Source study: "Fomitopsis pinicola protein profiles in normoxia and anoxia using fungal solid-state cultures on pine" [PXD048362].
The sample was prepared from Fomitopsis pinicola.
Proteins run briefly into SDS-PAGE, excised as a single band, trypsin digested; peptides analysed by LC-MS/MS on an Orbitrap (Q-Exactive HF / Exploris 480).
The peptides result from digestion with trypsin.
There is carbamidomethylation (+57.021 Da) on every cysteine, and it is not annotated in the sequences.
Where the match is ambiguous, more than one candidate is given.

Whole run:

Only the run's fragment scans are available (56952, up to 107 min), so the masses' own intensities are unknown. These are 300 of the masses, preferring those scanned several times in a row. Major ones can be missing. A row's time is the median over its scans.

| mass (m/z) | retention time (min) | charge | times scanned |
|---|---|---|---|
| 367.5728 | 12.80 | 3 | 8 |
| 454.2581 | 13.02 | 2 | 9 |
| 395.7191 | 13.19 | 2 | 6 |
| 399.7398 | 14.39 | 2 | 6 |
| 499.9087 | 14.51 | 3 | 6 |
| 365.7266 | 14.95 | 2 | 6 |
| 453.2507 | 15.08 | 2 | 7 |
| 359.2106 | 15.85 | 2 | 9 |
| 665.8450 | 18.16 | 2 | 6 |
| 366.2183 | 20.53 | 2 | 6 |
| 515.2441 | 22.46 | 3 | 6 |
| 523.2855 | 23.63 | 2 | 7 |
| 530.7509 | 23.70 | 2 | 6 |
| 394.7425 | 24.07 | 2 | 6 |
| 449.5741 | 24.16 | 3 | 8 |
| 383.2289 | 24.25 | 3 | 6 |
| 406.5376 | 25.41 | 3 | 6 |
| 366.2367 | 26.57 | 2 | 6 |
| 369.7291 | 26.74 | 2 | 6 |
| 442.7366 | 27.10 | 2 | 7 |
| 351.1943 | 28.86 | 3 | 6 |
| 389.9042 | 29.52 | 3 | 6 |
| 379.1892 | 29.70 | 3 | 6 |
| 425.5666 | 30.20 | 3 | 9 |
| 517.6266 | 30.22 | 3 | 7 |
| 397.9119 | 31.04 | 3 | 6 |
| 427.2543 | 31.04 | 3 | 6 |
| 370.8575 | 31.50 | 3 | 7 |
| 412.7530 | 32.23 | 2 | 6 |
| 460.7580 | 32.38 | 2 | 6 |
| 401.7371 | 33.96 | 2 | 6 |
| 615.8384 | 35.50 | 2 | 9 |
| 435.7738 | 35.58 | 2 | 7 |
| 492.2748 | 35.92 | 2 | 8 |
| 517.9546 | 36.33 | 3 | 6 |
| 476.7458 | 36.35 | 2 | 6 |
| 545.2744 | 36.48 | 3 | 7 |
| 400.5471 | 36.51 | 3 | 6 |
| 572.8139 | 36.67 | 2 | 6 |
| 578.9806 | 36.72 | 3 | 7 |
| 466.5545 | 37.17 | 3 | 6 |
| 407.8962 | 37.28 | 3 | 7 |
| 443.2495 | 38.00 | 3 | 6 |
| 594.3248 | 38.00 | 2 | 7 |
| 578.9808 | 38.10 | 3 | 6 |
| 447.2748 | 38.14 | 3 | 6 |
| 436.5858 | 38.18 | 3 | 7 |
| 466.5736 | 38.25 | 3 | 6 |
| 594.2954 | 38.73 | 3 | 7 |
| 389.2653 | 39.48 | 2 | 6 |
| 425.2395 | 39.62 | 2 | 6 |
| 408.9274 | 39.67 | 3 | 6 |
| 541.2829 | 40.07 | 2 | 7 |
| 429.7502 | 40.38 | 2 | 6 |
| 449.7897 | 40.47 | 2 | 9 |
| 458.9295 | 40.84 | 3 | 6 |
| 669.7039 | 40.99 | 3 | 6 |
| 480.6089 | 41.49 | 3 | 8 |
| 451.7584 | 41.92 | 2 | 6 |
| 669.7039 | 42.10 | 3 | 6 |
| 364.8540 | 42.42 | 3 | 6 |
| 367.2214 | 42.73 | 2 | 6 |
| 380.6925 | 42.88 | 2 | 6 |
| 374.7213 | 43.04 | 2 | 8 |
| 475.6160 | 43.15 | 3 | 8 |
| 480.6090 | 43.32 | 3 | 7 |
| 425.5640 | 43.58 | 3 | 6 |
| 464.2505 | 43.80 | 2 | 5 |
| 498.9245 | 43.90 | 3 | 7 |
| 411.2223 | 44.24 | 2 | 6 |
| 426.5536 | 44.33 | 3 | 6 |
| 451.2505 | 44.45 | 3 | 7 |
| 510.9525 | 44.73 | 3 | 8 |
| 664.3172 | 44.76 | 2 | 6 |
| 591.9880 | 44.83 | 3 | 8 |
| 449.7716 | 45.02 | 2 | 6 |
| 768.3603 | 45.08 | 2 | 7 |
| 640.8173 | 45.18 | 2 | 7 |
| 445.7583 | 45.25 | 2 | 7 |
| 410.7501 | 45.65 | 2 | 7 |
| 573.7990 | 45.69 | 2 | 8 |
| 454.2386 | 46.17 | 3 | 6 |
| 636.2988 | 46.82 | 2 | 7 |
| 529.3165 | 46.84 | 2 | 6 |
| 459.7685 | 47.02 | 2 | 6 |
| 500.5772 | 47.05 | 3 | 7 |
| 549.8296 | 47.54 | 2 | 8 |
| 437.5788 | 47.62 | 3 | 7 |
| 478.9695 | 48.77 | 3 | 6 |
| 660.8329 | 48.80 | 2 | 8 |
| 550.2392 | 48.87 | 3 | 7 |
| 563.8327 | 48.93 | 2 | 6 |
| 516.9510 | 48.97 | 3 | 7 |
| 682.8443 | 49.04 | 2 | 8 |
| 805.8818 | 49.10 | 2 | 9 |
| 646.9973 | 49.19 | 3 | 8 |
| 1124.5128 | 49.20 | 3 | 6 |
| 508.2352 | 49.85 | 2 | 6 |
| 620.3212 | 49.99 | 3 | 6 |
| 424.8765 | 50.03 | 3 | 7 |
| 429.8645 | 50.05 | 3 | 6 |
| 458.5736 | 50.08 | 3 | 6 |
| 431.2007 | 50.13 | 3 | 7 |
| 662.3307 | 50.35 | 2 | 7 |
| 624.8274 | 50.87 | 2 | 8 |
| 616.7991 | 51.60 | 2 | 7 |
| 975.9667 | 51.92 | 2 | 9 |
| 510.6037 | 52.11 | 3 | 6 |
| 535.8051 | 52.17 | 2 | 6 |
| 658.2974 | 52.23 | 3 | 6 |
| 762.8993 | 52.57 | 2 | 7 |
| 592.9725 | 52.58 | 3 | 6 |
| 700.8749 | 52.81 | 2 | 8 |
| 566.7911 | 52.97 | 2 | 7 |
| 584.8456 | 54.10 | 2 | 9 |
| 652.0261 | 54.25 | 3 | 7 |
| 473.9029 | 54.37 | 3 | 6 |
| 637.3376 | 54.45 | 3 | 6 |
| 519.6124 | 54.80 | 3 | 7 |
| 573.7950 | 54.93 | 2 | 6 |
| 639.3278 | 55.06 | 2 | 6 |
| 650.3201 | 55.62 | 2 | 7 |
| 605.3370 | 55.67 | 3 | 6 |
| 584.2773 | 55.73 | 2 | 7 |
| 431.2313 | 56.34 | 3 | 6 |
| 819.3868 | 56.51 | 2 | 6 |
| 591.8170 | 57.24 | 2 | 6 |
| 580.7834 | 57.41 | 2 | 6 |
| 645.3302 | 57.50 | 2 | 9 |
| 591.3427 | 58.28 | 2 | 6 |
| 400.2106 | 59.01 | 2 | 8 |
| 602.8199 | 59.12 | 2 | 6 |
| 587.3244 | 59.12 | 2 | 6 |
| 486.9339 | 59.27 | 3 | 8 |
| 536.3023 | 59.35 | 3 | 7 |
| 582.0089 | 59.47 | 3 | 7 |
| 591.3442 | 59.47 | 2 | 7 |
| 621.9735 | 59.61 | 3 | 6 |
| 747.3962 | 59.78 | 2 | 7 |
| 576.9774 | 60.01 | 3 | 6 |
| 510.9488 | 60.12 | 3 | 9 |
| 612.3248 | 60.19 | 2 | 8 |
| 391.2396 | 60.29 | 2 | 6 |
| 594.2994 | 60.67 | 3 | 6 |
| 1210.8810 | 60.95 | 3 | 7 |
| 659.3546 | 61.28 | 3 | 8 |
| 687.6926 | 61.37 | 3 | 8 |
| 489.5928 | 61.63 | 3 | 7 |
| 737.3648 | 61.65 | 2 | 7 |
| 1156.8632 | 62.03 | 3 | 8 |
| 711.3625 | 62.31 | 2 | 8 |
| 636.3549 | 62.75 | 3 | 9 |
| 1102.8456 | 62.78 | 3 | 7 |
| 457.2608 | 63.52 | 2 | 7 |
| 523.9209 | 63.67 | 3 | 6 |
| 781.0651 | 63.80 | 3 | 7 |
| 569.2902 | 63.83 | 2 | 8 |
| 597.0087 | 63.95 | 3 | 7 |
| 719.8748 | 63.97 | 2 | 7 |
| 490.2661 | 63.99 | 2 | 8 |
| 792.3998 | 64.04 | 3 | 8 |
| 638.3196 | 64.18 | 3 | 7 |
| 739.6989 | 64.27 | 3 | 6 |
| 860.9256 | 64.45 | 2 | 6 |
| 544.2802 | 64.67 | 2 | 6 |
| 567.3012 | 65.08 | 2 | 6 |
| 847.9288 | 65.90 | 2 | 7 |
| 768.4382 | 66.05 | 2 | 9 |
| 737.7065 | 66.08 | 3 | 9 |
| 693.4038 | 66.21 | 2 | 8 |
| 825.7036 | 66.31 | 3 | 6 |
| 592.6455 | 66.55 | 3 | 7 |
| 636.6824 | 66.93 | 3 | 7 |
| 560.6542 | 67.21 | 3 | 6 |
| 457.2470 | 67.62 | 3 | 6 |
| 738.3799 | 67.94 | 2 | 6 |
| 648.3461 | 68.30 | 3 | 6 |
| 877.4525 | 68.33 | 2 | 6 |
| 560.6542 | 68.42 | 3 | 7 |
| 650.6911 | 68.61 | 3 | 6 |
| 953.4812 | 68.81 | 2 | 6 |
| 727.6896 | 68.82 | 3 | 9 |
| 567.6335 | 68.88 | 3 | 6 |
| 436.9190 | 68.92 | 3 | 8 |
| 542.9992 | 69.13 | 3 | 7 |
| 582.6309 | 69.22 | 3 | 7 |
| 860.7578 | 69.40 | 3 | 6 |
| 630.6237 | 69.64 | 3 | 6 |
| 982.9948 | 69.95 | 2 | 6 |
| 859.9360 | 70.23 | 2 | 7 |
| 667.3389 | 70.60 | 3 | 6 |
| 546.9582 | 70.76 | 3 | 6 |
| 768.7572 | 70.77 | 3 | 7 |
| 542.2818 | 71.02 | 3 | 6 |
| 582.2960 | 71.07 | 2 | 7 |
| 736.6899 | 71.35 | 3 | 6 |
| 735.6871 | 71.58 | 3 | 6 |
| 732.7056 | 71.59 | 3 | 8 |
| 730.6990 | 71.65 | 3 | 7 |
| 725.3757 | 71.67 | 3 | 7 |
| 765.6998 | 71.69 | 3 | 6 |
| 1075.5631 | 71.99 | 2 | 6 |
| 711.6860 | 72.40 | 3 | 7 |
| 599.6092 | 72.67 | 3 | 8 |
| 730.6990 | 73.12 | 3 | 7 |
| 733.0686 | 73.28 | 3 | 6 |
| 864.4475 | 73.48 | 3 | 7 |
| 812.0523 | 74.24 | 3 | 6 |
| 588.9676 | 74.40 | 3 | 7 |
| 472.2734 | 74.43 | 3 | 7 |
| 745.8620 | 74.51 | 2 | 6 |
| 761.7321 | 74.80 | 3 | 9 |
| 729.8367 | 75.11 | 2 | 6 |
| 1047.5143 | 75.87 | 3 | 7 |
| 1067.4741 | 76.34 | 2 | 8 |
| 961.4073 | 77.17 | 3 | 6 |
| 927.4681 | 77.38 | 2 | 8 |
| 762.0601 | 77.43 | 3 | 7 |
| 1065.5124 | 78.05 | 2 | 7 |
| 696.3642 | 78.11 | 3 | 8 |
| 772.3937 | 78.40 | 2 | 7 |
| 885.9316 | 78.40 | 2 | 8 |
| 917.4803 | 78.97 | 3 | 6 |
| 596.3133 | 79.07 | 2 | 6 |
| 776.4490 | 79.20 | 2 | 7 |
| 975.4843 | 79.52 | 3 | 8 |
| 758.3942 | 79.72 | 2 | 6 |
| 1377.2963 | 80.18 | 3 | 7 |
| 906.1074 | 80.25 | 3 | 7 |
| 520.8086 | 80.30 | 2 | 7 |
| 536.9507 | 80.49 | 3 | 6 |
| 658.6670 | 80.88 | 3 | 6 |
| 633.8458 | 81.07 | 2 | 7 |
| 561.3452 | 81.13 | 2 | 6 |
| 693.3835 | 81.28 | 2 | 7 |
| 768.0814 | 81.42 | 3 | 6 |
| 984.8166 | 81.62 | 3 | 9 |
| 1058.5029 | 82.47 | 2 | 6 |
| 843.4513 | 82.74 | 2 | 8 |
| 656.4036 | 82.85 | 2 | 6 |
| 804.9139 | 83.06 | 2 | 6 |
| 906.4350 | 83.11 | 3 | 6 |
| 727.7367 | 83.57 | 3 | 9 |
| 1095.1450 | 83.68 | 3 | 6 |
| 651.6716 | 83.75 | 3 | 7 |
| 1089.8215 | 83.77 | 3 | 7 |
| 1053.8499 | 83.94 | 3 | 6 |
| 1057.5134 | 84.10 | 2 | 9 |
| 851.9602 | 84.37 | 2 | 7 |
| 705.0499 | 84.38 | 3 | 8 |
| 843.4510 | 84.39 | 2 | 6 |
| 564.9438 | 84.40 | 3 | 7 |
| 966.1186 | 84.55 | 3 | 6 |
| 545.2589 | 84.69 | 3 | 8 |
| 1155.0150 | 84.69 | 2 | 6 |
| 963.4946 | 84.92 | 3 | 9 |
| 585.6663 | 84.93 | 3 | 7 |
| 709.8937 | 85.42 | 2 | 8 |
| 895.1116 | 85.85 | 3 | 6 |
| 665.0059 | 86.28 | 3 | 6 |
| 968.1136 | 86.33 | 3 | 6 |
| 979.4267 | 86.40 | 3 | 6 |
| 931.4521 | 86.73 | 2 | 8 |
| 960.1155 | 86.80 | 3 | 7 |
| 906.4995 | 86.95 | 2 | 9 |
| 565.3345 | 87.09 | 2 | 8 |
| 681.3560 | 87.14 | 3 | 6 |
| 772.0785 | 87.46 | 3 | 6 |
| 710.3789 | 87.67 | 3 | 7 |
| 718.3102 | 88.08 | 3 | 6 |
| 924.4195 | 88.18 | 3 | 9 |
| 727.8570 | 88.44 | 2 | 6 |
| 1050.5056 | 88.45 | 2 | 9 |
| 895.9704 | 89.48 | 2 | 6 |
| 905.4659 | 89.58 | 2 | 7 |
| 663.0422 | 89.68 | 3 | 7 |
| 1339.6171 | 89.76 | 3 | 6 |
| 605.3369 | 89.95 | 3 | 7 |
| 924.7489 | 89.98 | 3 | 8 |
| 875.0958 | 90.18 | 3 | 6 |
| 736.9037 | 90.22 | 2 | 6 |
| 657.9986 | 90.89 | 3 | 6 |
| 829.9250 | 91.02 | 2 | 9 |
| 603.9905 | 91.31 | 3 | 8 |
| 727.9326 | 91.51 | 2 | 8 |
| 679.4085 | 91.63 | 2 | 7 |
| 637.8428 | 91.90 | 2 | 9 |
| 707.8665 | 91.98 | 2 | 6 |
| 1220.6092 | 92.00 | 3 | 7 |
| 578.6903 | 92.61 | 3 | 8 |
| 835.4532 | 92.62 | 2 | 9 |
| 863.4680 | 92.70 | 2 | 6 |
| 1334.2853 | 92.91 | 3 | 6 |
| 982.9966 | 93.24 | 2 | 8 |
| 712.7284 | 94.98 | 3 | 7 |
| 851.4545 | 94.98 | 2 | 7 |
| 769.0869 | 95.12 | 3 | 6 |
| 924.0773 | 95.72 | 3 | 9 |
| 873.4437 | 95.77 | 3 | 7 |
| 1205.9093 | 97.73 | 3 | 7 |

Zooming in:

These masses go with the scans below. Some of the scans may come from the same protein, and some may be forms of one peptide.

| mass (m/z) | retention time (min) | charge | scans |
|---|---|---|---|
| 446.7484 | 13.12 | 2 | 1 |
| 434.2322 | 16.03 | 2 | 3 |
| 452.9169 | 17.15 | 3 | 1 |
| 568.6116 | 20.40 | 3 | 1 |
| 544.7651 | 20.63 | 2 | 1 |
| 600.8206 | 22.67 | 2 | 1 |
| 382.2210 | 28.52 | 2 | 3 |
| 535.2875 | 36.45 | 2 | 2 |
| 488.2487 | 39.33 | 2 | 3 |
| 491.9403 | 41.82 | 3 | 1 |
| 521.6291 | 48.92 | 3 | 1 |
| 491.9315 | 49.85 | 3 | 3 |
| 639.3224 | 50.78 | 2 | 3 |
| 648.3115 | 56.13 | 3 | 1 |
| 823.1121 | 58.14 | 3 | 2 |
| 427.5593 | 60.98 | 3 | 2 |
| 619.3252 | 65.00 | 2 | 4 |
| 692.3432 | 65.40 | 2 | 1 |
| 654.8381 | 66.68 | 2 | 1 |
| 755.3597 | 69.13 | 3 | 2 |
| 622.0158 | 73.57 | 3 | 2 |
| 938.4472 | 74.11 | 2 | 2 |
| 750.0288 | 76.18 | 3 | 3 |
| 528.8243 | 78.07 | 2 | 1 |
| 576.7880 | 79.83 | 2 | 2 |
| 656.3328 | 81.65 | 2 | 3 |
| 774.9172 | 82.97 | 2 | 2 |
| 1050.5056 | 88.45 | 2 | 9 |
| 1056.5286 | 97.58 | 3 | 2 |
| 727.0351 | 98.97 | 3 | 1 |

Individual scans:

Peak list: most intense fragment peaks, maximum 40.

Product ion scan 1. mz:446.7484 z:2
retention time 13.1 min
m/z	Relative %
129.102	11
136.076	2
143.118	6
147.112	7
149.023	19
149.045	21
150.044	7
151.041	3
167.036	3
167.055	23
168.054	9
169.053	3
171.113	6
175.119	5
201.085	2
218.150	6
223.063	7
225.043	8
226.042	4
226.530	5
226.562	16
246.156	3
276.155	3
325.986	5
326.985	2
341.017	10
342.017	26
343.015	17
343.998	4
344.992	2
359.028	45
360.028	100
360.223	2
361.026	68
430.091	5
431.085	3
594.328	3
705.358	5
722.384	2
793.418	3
Interpretation: VAQYAAAAK (0.90)
Peaks accounted for: 129.102 is y1-H2O+, 147.112 is y1+, 171.113 is b2+, 218.150 is y2+, 143.118 is a2+, 705.358 is y7-NH3+, 594.328 is y6+, 793.418 is y8+, 360.223 is y4+, 722.384 is y7+, 136.076 is Y immonium

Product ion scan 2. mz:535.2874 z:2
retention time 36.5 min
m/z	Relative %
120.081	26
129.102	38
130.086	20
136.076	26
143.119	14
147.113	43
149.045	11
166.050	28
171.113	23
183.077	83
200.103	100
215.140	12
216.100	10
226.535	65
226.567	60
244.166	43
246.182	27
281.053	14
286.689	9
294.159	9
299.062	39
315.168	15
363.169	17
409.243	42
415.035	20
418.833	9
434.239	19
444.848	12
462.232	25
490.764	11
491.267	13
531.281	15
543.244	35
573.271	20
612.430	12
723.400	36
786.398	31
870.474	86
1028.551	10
Interpretation: AQFTNVYVK (0.99)
Peaks accounted for: 200.103 is b2+, 870.474 is y7+, 183.077 is b2-NH3+, 147.113 is y1+, 409.243 is y3+, 129.102 is y1-H2O+, 723.400 is y6+, 246.182 is y2+, 120.081 is F immonium, 136.076 is Y immonium, 462.232 is internal-FTNV, 130.086 is y1-NH3+, 363.169 is internal-FTN, 315.168 is internal-TNV, 491.267 is y8-H2O++ isotope, 490.764 is y8-H2O++, 216.100 is internal-TN

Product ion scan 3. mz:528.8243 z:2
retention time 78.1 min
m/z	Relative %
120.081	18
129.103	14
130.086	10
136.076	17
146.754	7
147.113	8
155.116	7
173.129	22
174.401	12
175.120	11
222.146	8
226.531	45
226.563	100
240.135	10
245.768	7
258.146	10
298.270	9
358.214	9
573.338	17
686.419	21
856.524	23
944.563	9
Interpretation: LSGLLGELVR (0.99)
Peaks accounted for: 856.524 is y8+, 173.129 is a2+, 686.419 is y6+, 573.338 is y5+, 175.120 is y1+, 258.146 is b3+, 240.135 is b3-H2O+

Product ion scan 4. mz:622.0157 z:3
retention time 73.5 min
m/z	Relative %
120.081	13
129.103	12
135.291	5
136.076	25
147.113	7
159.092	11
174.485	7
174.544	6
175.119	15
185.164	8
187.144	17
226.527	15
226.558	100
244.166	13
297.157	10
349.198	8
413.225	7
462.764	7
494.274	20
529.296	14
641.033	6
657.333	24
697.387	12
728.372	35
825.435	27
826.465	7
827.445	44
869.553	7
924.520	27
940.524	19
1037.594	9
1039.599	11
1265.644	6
Interpretation: KLDATPAQVLVAYGVYR (0.99)
Peaks accounted for: 827.445 is y7+, 728.372 is y6+, 924.520 is b9+, 825.435 is b8+, 136.076 is Y immonium, 657.333 is y5+, 494.274 is y4+, 940.524 is y8+, 175.119 is y1+, 529.296 is b5+, 697.387 is b7+, 1039.599 is y9+, 297.157 is internal-PAQ, 1037.594 is b10+, 349.198 is b7++, 462.764 is b9++, 413.225 is b8++

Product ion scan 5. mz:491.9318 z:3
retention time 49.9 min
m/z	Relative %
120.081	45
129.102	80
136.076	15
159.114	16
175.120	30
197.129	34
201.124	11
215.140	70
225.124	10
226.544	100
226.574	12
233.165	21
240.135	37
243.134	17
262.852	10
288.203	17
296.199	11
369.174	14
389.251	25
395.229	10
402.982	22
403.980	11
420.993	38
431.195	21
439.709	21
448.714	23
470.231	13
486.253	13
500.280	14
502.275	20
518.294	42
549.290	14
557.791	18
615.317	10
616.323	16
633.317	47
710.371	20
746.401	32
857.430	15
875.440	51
Interpretation: ELVEKELDETLR (0.99)
Peaks accounted for: 215.140 is a2+, 875.440 is y7+, 633.317 is y5+, 518.294 is y4+, 746.401 is y6+, 175.120 is y1+, 389.251 is y3+, 502.275 is y8++, 710.371 is b6-H2O+, 557.791 is y9-H2O++, 243.134 is b2+, 288.203 is y2+, 616.323 is y10++, 857.430 is y7-H2O+, 500.280 is y4-H2O+, 486.253 is parent-NH3+++, 470.231 is b8-NH3++, 225.124 is b2-H2O+, 615.317 is y5-H2O+

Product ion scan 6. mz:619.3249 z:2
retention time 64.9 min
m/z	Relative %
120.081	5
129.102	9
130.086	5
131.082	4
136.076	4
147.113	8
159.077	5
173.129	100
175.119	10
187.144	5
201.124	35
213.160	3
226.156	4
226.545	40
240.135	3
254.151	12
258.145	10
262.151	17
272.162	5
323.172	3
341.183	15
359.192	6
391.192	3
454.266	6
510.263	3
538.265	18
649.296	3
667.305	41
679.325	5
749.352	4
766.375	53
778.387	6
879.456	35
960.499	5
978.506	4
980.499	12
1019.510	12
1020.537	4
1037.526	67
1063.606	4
Interpretation: SLGTLVEFESR (0.99)
Peaks accounted for: 173.129 is a2+, 1037.526 is y9+, 766.375 is y6+, 667.305 is y5+, 201.124 is b2+, 879.456 is y7+, 538.265 is y4+, 262.151 is y2+, 341.183 is b4-H2O+, 980.499 is y8+, 1019.510 is y9-H2O+, 254.151 is internal-LGT-H2O, 258.145 is b3+, 175.119 is y1+, 359.192 is b4+, 454.266 is b5-H2O+, 159.077 is internal-GT, 272.162 is internal-LGT, 120.081 is F immonium, 131.082 is internal-GT-CO, 749.352 is y6-NH3+, 240.135 is b3-H2O+, 649.296 is y5-H2O+, 391.192 is y3+, 510.263 is y9-H2O++, 213.160 is internal-LV

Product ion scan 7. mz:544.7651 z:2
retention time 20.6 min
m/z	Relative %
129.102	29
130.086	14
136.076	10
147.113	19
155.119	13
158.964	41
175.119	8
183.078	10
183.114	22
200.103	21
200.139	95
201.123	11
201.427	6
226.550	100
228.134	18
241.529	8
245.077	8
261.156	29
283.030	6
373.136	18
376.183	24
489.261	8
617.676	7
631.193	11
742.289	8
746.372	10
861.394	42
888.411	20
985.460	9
Interpretation: NLDEQIDNK (0.99)
Peaks accounted for: 200.139 is a2+, 861.394 is y7+, 129.102 is y1-H2O+, 261.156 is y2+, 376.183 is y3+, 147.113 is y1+, 228.134 is b2+, 373.136 is internal-DEQ, 130.086 is y1-NH3+, 746.372 is y6+, 489.261 is y4+, 245.077 is internal-DE

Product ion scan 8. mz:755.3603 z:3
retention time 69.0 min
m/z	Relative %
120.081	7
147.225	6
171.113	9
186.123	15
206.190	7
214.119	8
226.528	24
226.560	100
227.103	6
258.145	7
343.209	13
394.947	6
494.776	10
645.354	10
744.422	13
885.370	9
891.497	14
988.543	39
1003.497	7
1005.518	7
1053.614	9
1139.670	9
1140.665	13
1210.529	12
Interpretation: HFVM(+15.99)QQSGESEPFVDEILR (0.60)
Peaks accounted for: 988.543 is y8+, 891.497 is y7+, 744.422 is y6+, 645.354 is y5+, 494.776 is y8++, 120.081 is F immonium

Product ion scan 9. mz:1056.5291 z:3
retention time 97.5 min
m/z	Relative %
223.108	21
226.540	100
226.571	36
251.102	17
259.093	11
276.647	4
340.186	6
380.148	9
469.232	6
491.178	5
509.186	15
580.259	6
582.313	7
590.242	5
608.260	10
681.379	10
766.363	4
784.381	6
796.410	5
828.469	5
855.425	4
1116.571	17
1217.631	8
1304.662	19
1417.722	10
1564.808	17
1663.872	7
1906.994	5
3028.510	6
Interpretation: SYEEVLSDPEIELVFISTPSETHYALAK (0.90)
Peaks accounted for: 223.108 is a2+, 1304.662 is y12+, 1116.571 is y10+, 1564.808 is y14+, 251.102 is b2+, 509.186 is b4+, 259.093 is internal-EE, 1417.722 is y13+, 608.260 is b5+, 380.148 is b3+, 1217.631 is y11+, 1663.872 is y15+, 582.313 is internal-PEIEL, 340.186 is internal-PEI, 469.232 is internal-PEIE, 580.259 is a5+, 590.242 is b5-H2O+, 491.178 is b4-H2O+

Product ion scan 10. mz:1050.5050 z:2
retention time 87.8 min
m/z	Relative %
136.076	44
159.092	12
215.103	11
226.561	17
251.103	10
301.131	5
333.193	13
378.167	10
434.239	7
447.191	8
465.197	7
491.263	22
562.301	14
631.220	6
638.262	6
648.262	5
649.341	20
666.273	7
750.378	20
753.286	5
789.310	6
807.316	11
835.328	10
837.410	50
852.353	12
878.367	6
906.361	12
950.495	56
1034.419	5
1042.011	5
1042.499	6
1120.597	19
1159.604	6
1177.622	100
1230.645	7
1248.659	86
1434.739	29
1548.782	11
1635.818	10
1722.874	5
Interpretation: no peptide assigned

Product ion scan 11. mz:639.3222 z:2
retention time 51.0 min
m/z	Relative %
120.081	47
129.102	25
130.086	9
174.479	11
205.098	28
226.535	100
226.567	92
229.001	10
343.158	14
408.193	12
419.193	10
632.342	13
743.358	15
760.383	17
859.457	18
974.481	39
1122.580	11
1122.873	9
Interpretation: FGVDVQEDQLK (0.90)
Peaks accounted for: 120.081 is F immonium, 974.481 is y8+, 205.098 is b2+, 129.102 is y1-H2O+, 859.457 is y7+, 760.383 is y6+, 743.358 is y6-NH3+, 419.193 is b4+, 130.086 is y1-NH3+

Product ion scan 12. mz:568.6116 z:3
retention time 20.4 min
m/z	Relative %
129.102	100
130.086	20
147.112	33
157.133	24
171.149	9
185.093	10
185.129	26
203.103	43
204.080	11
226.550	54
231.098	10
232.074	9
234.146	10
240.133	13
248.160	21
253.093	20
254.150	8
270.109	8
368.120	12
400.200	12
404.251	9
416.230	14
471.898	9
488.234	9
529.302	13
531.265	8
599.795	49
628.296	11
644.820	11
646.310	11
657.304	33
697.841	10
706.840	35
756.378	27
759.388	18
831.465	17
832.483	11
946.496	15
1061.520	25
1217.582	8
Interpretation: LAACAGTSTCHIVQSK (0.90)
Peaks accounted for: 129.102 is y1-H2O+, 147.112 is y1+, 185.129 is b2+, 157.133 is a2+, 130.086 is y1-NH3+, 644.820 is y12++, 234.146 is y2+, 1217.582 is y11+

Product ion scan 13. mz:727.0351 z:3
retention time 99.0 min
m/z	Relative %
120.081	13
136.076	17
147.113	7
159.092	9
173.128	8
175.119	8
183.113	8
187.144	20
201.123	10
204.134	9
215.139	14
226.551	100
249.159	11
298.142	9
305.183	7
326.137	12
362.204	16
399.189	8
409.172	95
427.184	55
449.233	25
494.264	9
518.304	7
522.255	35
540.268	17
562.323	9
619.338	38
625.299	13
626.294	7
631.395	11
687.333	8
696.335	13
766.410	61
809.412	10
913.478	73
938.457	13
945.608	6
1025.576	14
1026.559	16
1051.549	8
Interpretation: WAESAEVIEIIELAYESAR (0.90)
Peaks accounted for: 136.076 is Y immonium, 696.335 is y6+, 625.299 is y5+, 938.457 is y8+, 809.412 is y7+, 159.092 is W immonium, 175.119 is y1+, 1051.549 is y9+

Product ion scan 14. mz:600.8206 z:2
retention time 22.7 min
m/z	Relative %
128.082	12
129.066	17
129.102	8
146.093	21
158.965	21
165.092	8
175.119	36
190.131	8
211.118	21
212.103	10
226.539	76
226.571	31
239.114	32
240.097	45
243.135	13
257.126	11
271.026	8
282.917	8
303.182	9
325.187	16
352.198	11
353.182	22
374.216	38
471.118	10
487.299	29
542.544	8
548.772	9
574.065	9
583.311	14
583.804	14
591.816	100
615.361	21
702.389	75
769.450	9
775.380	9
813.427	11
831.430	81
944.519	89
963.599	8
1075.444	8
Interpretation: QQLESQIAQR (0.99)
Peaks accounted for: 591.816 is parent-H2O++, 944.519 is y8+, 831.430 is y7+, 702.389 is y6+, 240.097 is b2-NH3+, 374.216 is y3+, 175.119 is y1+, 239.114 is b2-H2O+, 487.299 is y4+, 353.182 is b3-NH3+, 615.361 is y5+, 243.135 is internal-LE, 813.427 is y7-H2O+, 352.198 is b3-H2O+, 257.126 is b2+, 303.182 is y2+

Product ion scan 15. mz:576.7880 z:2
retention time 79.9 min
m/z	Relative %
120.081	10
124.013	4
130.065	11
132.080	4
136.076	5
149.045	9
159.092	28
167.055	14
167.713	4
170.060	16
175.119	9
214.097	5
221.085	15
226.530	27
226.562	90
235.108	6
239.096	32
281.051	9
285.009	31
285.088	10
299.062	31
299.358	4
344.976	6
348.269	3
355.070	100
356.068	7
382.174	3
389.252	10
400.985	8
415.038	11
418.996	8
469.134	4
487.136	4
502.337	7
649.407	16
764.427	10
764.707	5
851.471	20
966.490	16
Interpretation: WDSDFLTLR (0.99)
Peaks accounted for: 159.092 is W immonium, 851.471 is y7+, 966.490 is y8+, 649.407 is y5+, 120.081 is F immonium, 764.427 is y6+, 389.252 is y3+, 175.119 is y1+, 502.337 is y4+

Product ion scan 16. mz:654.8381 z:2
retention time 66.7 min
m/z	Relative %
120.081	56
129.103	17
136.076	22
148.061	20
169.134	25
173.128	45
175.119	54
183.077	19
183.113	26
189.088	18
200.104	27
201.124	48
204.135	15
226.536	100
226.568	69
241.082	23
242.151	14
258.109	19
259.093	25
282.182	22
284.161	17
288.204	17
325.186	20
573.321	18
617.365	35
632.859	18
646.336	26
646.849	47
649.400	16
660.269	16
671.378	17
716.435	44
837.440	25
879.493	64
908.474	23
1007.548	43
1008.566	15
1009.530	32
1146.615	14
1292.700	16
Interpretation: RWDSDFLTLR (0.90)
Peaks accounted for: 120.081 is F immonium, 175.119 is y1+, 646.336 is parent-NH3++, 288.204 is y2+, 660.269 is b5+, 649.400 is y5+

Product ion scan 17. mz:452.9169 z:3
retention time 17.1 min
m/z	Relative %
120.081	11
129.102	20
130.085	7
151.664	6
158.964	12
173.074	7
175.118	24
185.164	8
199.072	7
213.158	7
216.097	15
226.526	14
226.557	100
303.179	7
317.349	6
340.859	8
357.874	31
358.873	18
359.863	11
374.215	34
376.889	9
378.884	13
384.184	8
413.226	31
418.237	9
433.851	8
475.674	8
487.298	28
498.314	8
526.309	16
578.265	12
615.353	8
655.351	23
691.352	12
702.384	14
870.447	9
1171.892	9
Against scan 14, the neutral mass is about 156.10 Da heavier. The peaks in common include scan 14's y1+, y2+, y3+, y4+, y5+ and y6+. Shifted by that mass: scan 14's b2+ to 413.226 (b3+ here).
Interpretation: RQQLESQIAQR (0.99)
Peaks accounted for: 374.215 is y3+, 413.226 is b3+, 487.298 is y4+, 175.118 is y1+, 655.351 is b5+, 526.309 is b4+, 702.384 is y6+, 870.447 is b7+, 615.353 is y5+, 498.314 is a4+, 303.179 is y2+

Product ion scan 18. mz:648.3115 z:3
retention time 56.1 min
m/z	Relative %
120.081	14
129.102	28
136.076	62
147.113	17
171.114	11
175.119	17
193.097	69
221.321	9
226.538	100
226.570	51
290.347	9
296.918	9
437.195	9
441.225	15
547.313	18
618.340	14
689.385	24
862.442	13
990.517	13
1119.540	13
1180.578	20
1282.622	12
Interpretation: GYGFVHYETAEAAESAIK (0.90)
Peaks accounted for: 193.097 is a2+, 136.076 is Y immonium, 129.102 is y1-H2O+, 689.385 is y7+, 547.313 is y5+, 147.113 is y1+, 441.225 is internal-GFVH, 120.081 is F immonium, 618.340 is y6+, 1119.540 is y11+, 990.517 is y10+, 1282.622 is y12+

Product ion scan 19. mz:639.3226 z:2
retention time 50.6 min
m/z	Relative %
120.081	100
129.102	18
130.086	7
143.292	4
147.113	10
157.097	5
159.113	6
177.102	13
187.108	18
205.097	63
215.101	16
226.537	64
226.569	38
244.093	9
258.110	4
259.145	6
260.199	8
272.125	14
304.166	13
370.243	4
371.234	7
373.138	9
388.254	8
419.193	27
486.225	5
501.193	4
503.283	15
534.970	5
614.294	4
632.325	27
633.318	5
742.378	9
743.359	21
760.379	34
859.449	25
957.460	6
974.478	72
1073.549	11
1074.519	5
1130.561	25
Same precursor as scan 11 and at about the same time. The peaks in common include scan 11's b2+, b4+, y6+, y7+ and y8+.
Interpretation: FGVDVQEDQLK (0.99)
Peaks accounted for: 120.081 is F immonium, 974.478 is y8+, 205.097 is b2+, 760.379 is y6+, 419.193 is b4+, 632.325 is y5+, 1130.561 is y10+, 859.449 is y7+, 743.359 is y6-NH3+, 129.102 is y1-H2O+, 187.108 is internal-VD-CO, 215.101 is internal-VD, 503.283 is y4+, 272.125 is internal-GVD, 177.102 is a2+, 304.166 is b3+, 1073.549 is y9+, 147.113 is y1+, 742.378 is y6-H2O+, 373.138 is internal-QED, 244.093 is internal-DQ, 260.199 is y2+, 388.254 is y3+, 371.234 is y3-NH3+, 130.086 is y1-NH3+, 957.460 is y8-NH3+, 157.097 is internal-GV, 501.193 is internal-QEDQ, 258.110 is internal-QE, 370.243 is y3-H2O+

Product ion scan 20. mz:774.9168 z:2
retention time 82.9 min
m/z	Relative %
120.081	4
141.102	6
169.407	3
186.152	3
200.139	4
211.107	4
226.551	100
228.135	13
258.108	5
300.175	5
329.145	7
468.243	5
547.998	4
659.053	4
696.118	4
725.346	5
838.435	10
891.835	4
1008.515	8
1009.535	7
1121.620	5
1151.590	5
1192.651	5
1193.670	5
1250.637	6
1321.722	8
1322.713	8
Interpretation: VQEALAVLQEFSSK (0.90)
Peaks accounted for: 228.135 is b2+, 838.435 is y7+, 1321.722 is y12+, 329.145 is internal-QEA, 725.346 is y6+, 1192.651 is y11+, 468.243 is y4+, 1121.620 is y10+, 200.139 is a2+, 211.107 is b2-NH3+, 120.081 is F immonium

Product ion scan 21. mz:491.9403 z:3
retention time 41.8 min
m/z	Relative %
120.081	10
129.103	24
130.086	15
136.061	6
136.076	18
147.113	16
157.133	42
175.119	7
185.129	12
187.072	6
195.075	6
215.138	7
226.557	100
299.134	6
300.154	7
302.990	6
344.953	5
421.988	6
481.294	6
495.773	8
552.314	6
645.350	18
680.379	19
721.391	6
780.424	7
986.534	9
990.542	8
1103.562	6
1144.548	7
Interpretation: AIDALGGRPLYAEK (0.90)
Peaks accounted for: 157.133 is a2+, 129.103 is y1-H2O+, 645.350 is y12++, 136.076 is Y immonium, 147.113 is y1+, 130.086 is y1-NH3+, 185.129 is b2+, 495.773 is y9++, 990.542 is y9+, 300.154 is b3+, 552.314 is y10++

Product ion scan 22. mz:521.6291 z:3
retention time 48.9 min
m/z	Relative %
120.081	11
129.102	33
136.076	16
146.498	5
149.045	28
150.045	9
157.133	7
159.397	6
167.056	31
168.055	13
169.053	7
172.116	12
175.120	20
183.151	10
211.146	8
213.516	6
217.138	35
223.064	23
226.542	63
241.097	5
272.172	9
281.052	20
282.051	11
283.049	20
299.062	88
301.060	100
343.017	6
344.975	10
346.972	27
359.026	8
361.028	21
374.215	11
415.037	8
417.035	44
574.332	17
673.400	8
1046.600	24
Interpretation: MIGSKPLYVSLAQR (0.90)
Peaks accounted for: 217.138 is a2+, 1046.600 is y9+, 175.120 is y1+, 574.332 is y5+, 136.076 is Y immonium, 374.215 is y3+, 673.400 is y6+

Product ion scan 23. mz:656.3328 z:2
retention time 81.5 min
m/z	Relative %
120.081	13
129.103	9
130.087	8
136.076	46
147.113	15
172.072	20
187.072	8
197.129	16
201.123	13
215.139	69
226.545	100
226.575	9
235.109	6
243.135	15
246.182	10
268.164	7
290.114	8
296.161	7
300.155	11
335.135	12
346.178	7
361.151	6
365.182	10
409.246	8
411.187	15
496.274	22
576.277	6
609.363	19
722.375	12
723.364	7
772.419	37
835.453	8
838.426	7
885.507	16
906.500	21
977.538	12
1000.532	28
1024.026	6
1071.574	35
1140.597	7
Interpretation: GNYAALFEDLAK (0.99)
Peaks accounted for: 136.076 is Y immonium, 906.500 is y8+, 172.072 is b2+, 147.113 is y1+, 201.123 is y2-NH3+, 120.081 is F immonium, 722.375 is y6+, 335.135 is b3+, 977.538 is y9+, 300.155 is internal-DLA, 129.103 is y1-H2O+, 835.453 is y7+, 130.087 is y1-NH3+, 1140.597 is y10+

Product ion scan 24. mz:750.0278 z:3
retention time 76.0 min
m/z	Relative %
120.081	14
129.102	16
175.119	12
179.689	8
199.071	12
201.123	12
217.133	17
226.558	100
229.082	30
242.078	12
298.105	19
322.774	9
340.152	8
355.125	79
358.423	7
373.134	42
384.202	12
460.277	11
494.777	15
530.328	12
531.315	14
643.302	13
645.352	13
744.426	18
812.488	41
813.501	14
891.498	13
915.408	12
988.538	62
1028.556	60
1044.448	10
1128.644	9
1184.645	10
Interpretation: HFVMQQSGESEPFVDEILR (0.99)
Peaks accounted for: 988.538 is y8+, 744.426 is y6+, 494.777 is y8++, 120.081 is F immonium, 891.498 is y7+, 643.302 is b5+, 645.352 is y5+, 915.408 is b8+, 384.202 is b3+, 530.328 is y4+, 175.119 is y1+, 1044.448 is b9+

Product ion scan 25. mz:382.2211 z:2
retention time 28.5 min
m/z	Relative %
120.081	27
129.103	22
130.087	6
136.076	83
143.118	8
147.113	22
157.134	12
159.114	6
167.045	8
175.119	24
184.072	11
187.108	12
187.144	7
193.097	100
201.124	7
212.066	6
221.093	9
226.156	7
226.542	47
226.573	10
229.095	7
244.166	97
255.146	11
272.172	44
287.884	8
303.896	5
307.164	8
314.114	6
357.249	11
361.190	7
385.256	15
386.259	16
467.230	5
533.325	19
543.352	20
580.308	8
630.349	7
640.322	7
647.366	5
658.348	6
Interpretation: GYSVIPK (0.90)
Peaks accounted for: 193.097 is a2+, 244.166 is y2+, 136.076 is Y immonium, 129.103 is y1-H2O+, 147.113 is y1+, 543.352 is y5+, 187.108 is internal-SV, 357.249 is y3+, 221.093 is b2+, 226.156 is y2-H2O+, 130.087 is y1-NH3+, 159.114 is internal-SV-CO

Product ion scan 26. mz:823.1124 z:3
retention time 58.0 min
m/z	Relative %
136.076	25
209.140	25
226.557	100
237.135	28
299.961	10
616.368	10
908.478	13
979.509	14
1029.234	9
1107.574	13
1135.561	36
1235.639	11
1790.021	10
Interpretation: HVLVDKPVTATAQQAYELGDLAK (0.90)
Peaks accounted for: 237.135 is b2+, 209.140 is a2+, 136.076 is Y immonium, 979.509 is y9+, 908.478 is y8+, 1107.574 is y10+, 1235.639 is y11+, 616.368 is y6+

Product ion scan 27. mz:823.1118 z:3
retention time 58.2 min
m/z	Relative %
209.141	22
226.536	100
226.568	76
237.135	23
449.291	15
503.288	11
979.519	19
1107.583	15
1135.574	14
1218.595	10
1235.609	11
Same precursor as scan 26 and at about the same time. The peaks in common include scan 26's b2+, y9+ and y10+.
Interpretation: HVLVDKPVTATAQQAYELGDLAK (0.90)
Peaks accounted for: 237.135 is b2+, 209.141 is a2+, 979.519 is y9+, 449.291 is b4+, 1107.583 is y10+, 1235.609 is y11+, 503.288 is y5+, 1218.595 is y11-NH3+

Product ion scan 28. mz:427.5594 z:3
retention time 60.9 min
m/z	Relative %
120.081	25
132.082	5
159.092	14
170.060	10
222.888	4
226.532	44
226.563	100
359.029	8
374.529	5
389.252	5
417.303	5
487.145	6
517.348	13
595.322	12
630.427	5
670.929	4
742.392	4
Interpretation: WDSDFLTLRK (0.90)
Peaks accounted for: 120.081 is F immonium, 159.092 is W immonium, 517.348 is y4+, 389.252 is y6++, 630.427 is y5+

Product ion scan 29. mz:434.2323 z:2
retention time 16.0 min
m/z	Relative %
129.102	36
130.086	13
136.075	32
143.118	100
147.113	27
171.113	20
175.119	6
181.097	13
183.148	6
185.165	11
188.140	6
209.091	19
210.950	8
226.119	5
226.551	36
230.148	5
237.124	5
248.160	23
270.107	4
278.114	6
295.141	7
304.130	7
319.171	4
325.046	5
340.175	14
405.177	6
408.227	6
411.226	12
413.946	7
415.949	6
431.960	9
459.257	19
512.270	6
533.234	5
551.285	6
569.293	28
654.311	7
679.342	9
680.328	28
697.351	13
Interpretation: GLQGTYTK (0.99)
Peaks accounted for: 143.118 is a2+, 129.102 is y1-H2O+, 136.075 is Y immonium, 569.293 is y5+, 680.328 is y6-NH3+, 147.113 is y1+, 248.160 is y2+, 171.113 is b2+, 340.175 is y6-H2O++, 697.351 is y6+, 130.086 is y1-NH3+, 411.226 is y3+, 679.342 is y6-H2O+, 551.285 is y5-H2O+, 512.270 is y4+, 230.148 is y2-H2O+

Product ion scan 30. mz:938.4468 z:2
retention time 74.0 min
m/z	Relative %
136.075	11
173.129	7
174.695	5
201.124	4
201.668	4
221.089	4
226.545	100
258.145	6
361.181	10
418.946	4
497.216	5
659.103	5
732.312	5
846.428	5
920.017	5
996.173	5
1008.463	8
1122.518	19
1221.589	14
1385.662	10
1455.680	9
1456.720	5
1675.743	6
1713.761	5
Interpretation: SLGYAYVNYLNAADGER (0.90)
Peaks accounted for: 1122.518 is y10+, 1221.589 is y11+, 136.075 is Y immonium, 361.181 is y3+, 1455.680 is y13+, 1008.463 is y9+, 173.129 is a2+, 1675.743 is y15+, 258.145 is b3+, 201.124 is b2+

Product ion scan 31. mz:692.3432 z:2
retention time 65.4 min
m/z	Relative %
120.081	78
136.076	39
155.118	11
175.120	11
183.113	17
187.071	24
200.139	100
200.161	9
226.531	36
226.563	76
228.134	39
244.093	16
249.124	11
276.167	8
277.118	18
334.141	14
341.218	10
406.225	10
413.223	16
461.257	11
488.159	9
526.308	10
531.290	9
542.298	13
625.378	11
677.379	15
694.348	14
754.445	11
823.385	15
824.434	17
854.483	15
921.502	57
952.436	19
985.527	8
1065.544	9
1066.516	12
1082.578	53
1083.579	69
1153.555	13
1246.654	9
Interpretation: GEFEPFGTITSAK (0.90)
Peaks accounted for: 200.139 is y2-H2O+, 120.081 is F immonium, 921.502 is y9+, 187.071 is b2+, 677.379 is y7+, 334.141 is b3+, 461.257 is y9++, 406.225 is y4+
Further peaks fit a co-eluting peptide: NLIDQDEYPMTQVIHTR/3 at m/z 691.67, with 175.120 is y1+, 228.134 is b2+, 276.167 is y2+, 341.218 is b3+, 413.223 is y3+, 526.308 is y4+, 625.378 is y5+, 854.483 is y7+, 985.527 is y8+, 1082.578 is y9+

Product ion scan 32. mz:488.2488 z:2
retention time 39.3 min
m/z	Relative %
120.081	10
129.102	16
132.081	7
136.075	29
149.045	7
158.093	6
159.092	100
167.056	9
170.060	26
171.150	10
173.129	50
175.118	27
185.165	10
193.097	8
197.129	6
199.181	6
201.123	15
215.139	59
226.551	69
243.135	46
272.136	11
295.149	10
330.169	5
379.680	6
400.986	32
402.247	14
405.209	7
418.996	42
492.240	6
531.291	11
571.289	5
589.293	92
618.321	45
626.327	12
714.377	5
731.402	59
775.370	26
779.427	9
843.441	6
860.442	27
Interpretation: SIWPSTER (0.99)
Peaks accounted for: 159.092 is W immonium, 589.293 is y5+, 173.129 is a2+, 175.118 is y1+, 775.370 is y6+, 201.123 is b2+, 295.149 is y5++, 405.209 is y3+, 158.093 is y1-NH3+, 492.240 is y4+, 379.680 is y6-NH3++, 571.289 is b5+

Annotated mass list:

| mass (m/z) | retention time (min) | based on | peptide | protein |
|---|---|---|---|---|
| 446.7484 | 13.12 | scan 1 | VAQYAAAAK | Mannose-6-phosphate isomerase (S8EI95) |
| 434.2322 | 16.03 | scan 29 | GLQGTYTK | NAD-binding protein (S8EHP8) |
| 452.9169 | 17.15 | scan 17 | RQQLESQIAQR | Polyadenylate-binding protein (S8E172) |
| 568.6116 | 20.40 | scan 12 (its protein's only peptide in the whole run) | LAACAGTSTCHIVQSK | Pentulose kinase (A0A165U732) (rests on one peptide) |
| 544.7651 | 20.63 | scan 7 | NLDEQIDNK | Polyadenylate-binding protein (S8E172) |
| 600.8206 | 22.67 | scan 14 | QQLESQIAQR | Polyadenylate-binding protein (S8E172) |
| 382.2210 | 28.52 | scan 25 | GYSVIPK | NADP-dependent oxidoreductase domain-containing protein (S8FMI1) |
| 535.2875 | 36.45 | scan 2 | AQFTNVYVK | Polyadenylate-binding protein (S8E172) |
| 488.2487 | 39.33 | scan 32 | SIWPSTER | NAD-binding protein (S8EHP8) |
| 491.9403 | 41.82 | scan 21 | AIDALGGRPLYAEK | Phosphoribosylaminoimidazole carboxylase (S8F0B1) |
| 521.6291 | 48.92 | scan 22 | MIGSKPLYVSLAQR | Polyadenylate-binding protein (S8E172) |
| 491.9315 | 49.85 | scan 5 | ELVEKELDETLR | NADP-dependent oxidoreductase domain-containing protein (S8FMI1) |
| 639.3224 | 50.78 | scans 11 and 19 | FGVDVQEDQLK | NAD-binding protein (S8EHP8) |
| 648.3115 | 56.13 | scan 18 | GYGFVHYETAEAAESAIK | Polyadenylate-binding protein (S8E172) |
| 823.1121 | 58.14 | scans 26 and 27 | HVLVDKPVTATAQQAYELGDLAK | NAD-binding protein (S8EHP8) |
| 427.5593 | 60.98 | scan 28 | WDSDFLTLRK | NAD-binding protein (S8EHP8) |
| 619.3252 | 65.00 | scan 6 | SLGTLVEFESR | NAD-binding protein (S8EHP8) |
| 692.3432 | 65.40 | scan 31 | GEFEPFGTITSAK | Polyadenylate-binding protein (S8E172) |
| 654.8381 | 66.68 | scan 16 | RWDSDFLTLR | NAD-binding protein (S8EHP8) |
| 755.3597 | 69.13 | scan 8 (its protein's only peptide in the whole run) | HFVM(+15.99)QQSGESEPFVDEILR (uncertain) | Importin N-terminal domain-containing protein (A0A165Q6F5), if the peptide is right (rests on one peptide) |
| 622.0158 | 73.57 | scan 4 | KLDATPAQVLVAYGVYR | NADP-dependent oxidoreductase domain-containing protein (S8FMI1) |
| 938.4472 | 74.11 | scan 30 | SLGYAYVNYLNAADGER | Polyadenylate-binding protein (S8E172) |
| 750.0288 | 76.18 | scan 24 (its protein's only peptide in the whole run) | HFVMQQSGESEPFVDEILR | Importin N-terminal domain-containing protein (A0A165Q6F5) (rests on one peptide) |
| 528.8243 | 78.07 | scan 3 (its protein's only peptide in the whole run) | LSGLLGELVR | Peptidase S59 domain-containing protein (S8FRA6) (rests on one peptide) |
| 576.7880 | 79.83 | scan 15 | WDSDFLTLR | NAD-binding protein (S8EHP8) |
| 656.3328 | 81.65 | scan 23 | GNYAALFEDLAK | NAD-binding protein (S8EHP8) |
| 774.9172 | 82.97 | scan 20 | VQEALAVLQEFSSK | Polyadenylate-binding protein (S8E172) |
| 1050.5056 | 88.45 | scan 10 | no label | - |
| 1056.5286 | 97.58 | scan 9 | SYEEVLSDPEIELVFISTPSETHYALAK | NAD-binding protein (S8EHP8) |
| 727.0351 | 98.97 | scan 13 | WAESAEVIEIIELAYESAR | NAD-binding protein (S8EHP8) |

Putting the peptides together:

- Scans 2, 7, 14, 17, 18, 20, 22, 30 and 31: 9 peptides of Polyadenylate-binding protein (FOMPIDRAFT_1126356, S8E172, Fomitopsis schrenkii). These scans cover residues 46-62, 100-108, 135-152, 184-192, 308-320, 354-367, 372-382 and 613-626 of its 632 residues.
- Scans 4, 5 and 25: 3 peptides of NADP-dependent oxidoreductase domain-containing protein (FOMPIDRAFT_1022863, S8FMI1, Fomitopsis schrenkii). These scans cover residues 88-99 and 239-262 of its 326 residues.
- Scans 6, 9, 11, 13, 15, 16, 19, 23, 26, 27, 28, 29 and 32: 11 peptides of NAD-binding protein (FOMPIDRAFT_161248, S8EHP8, Fomitopsis schrenkii). These scans cover residues 67-94, 102-124, 137-147, 158-168, 273-291, 328-347 and 359-377 of its 388 residues.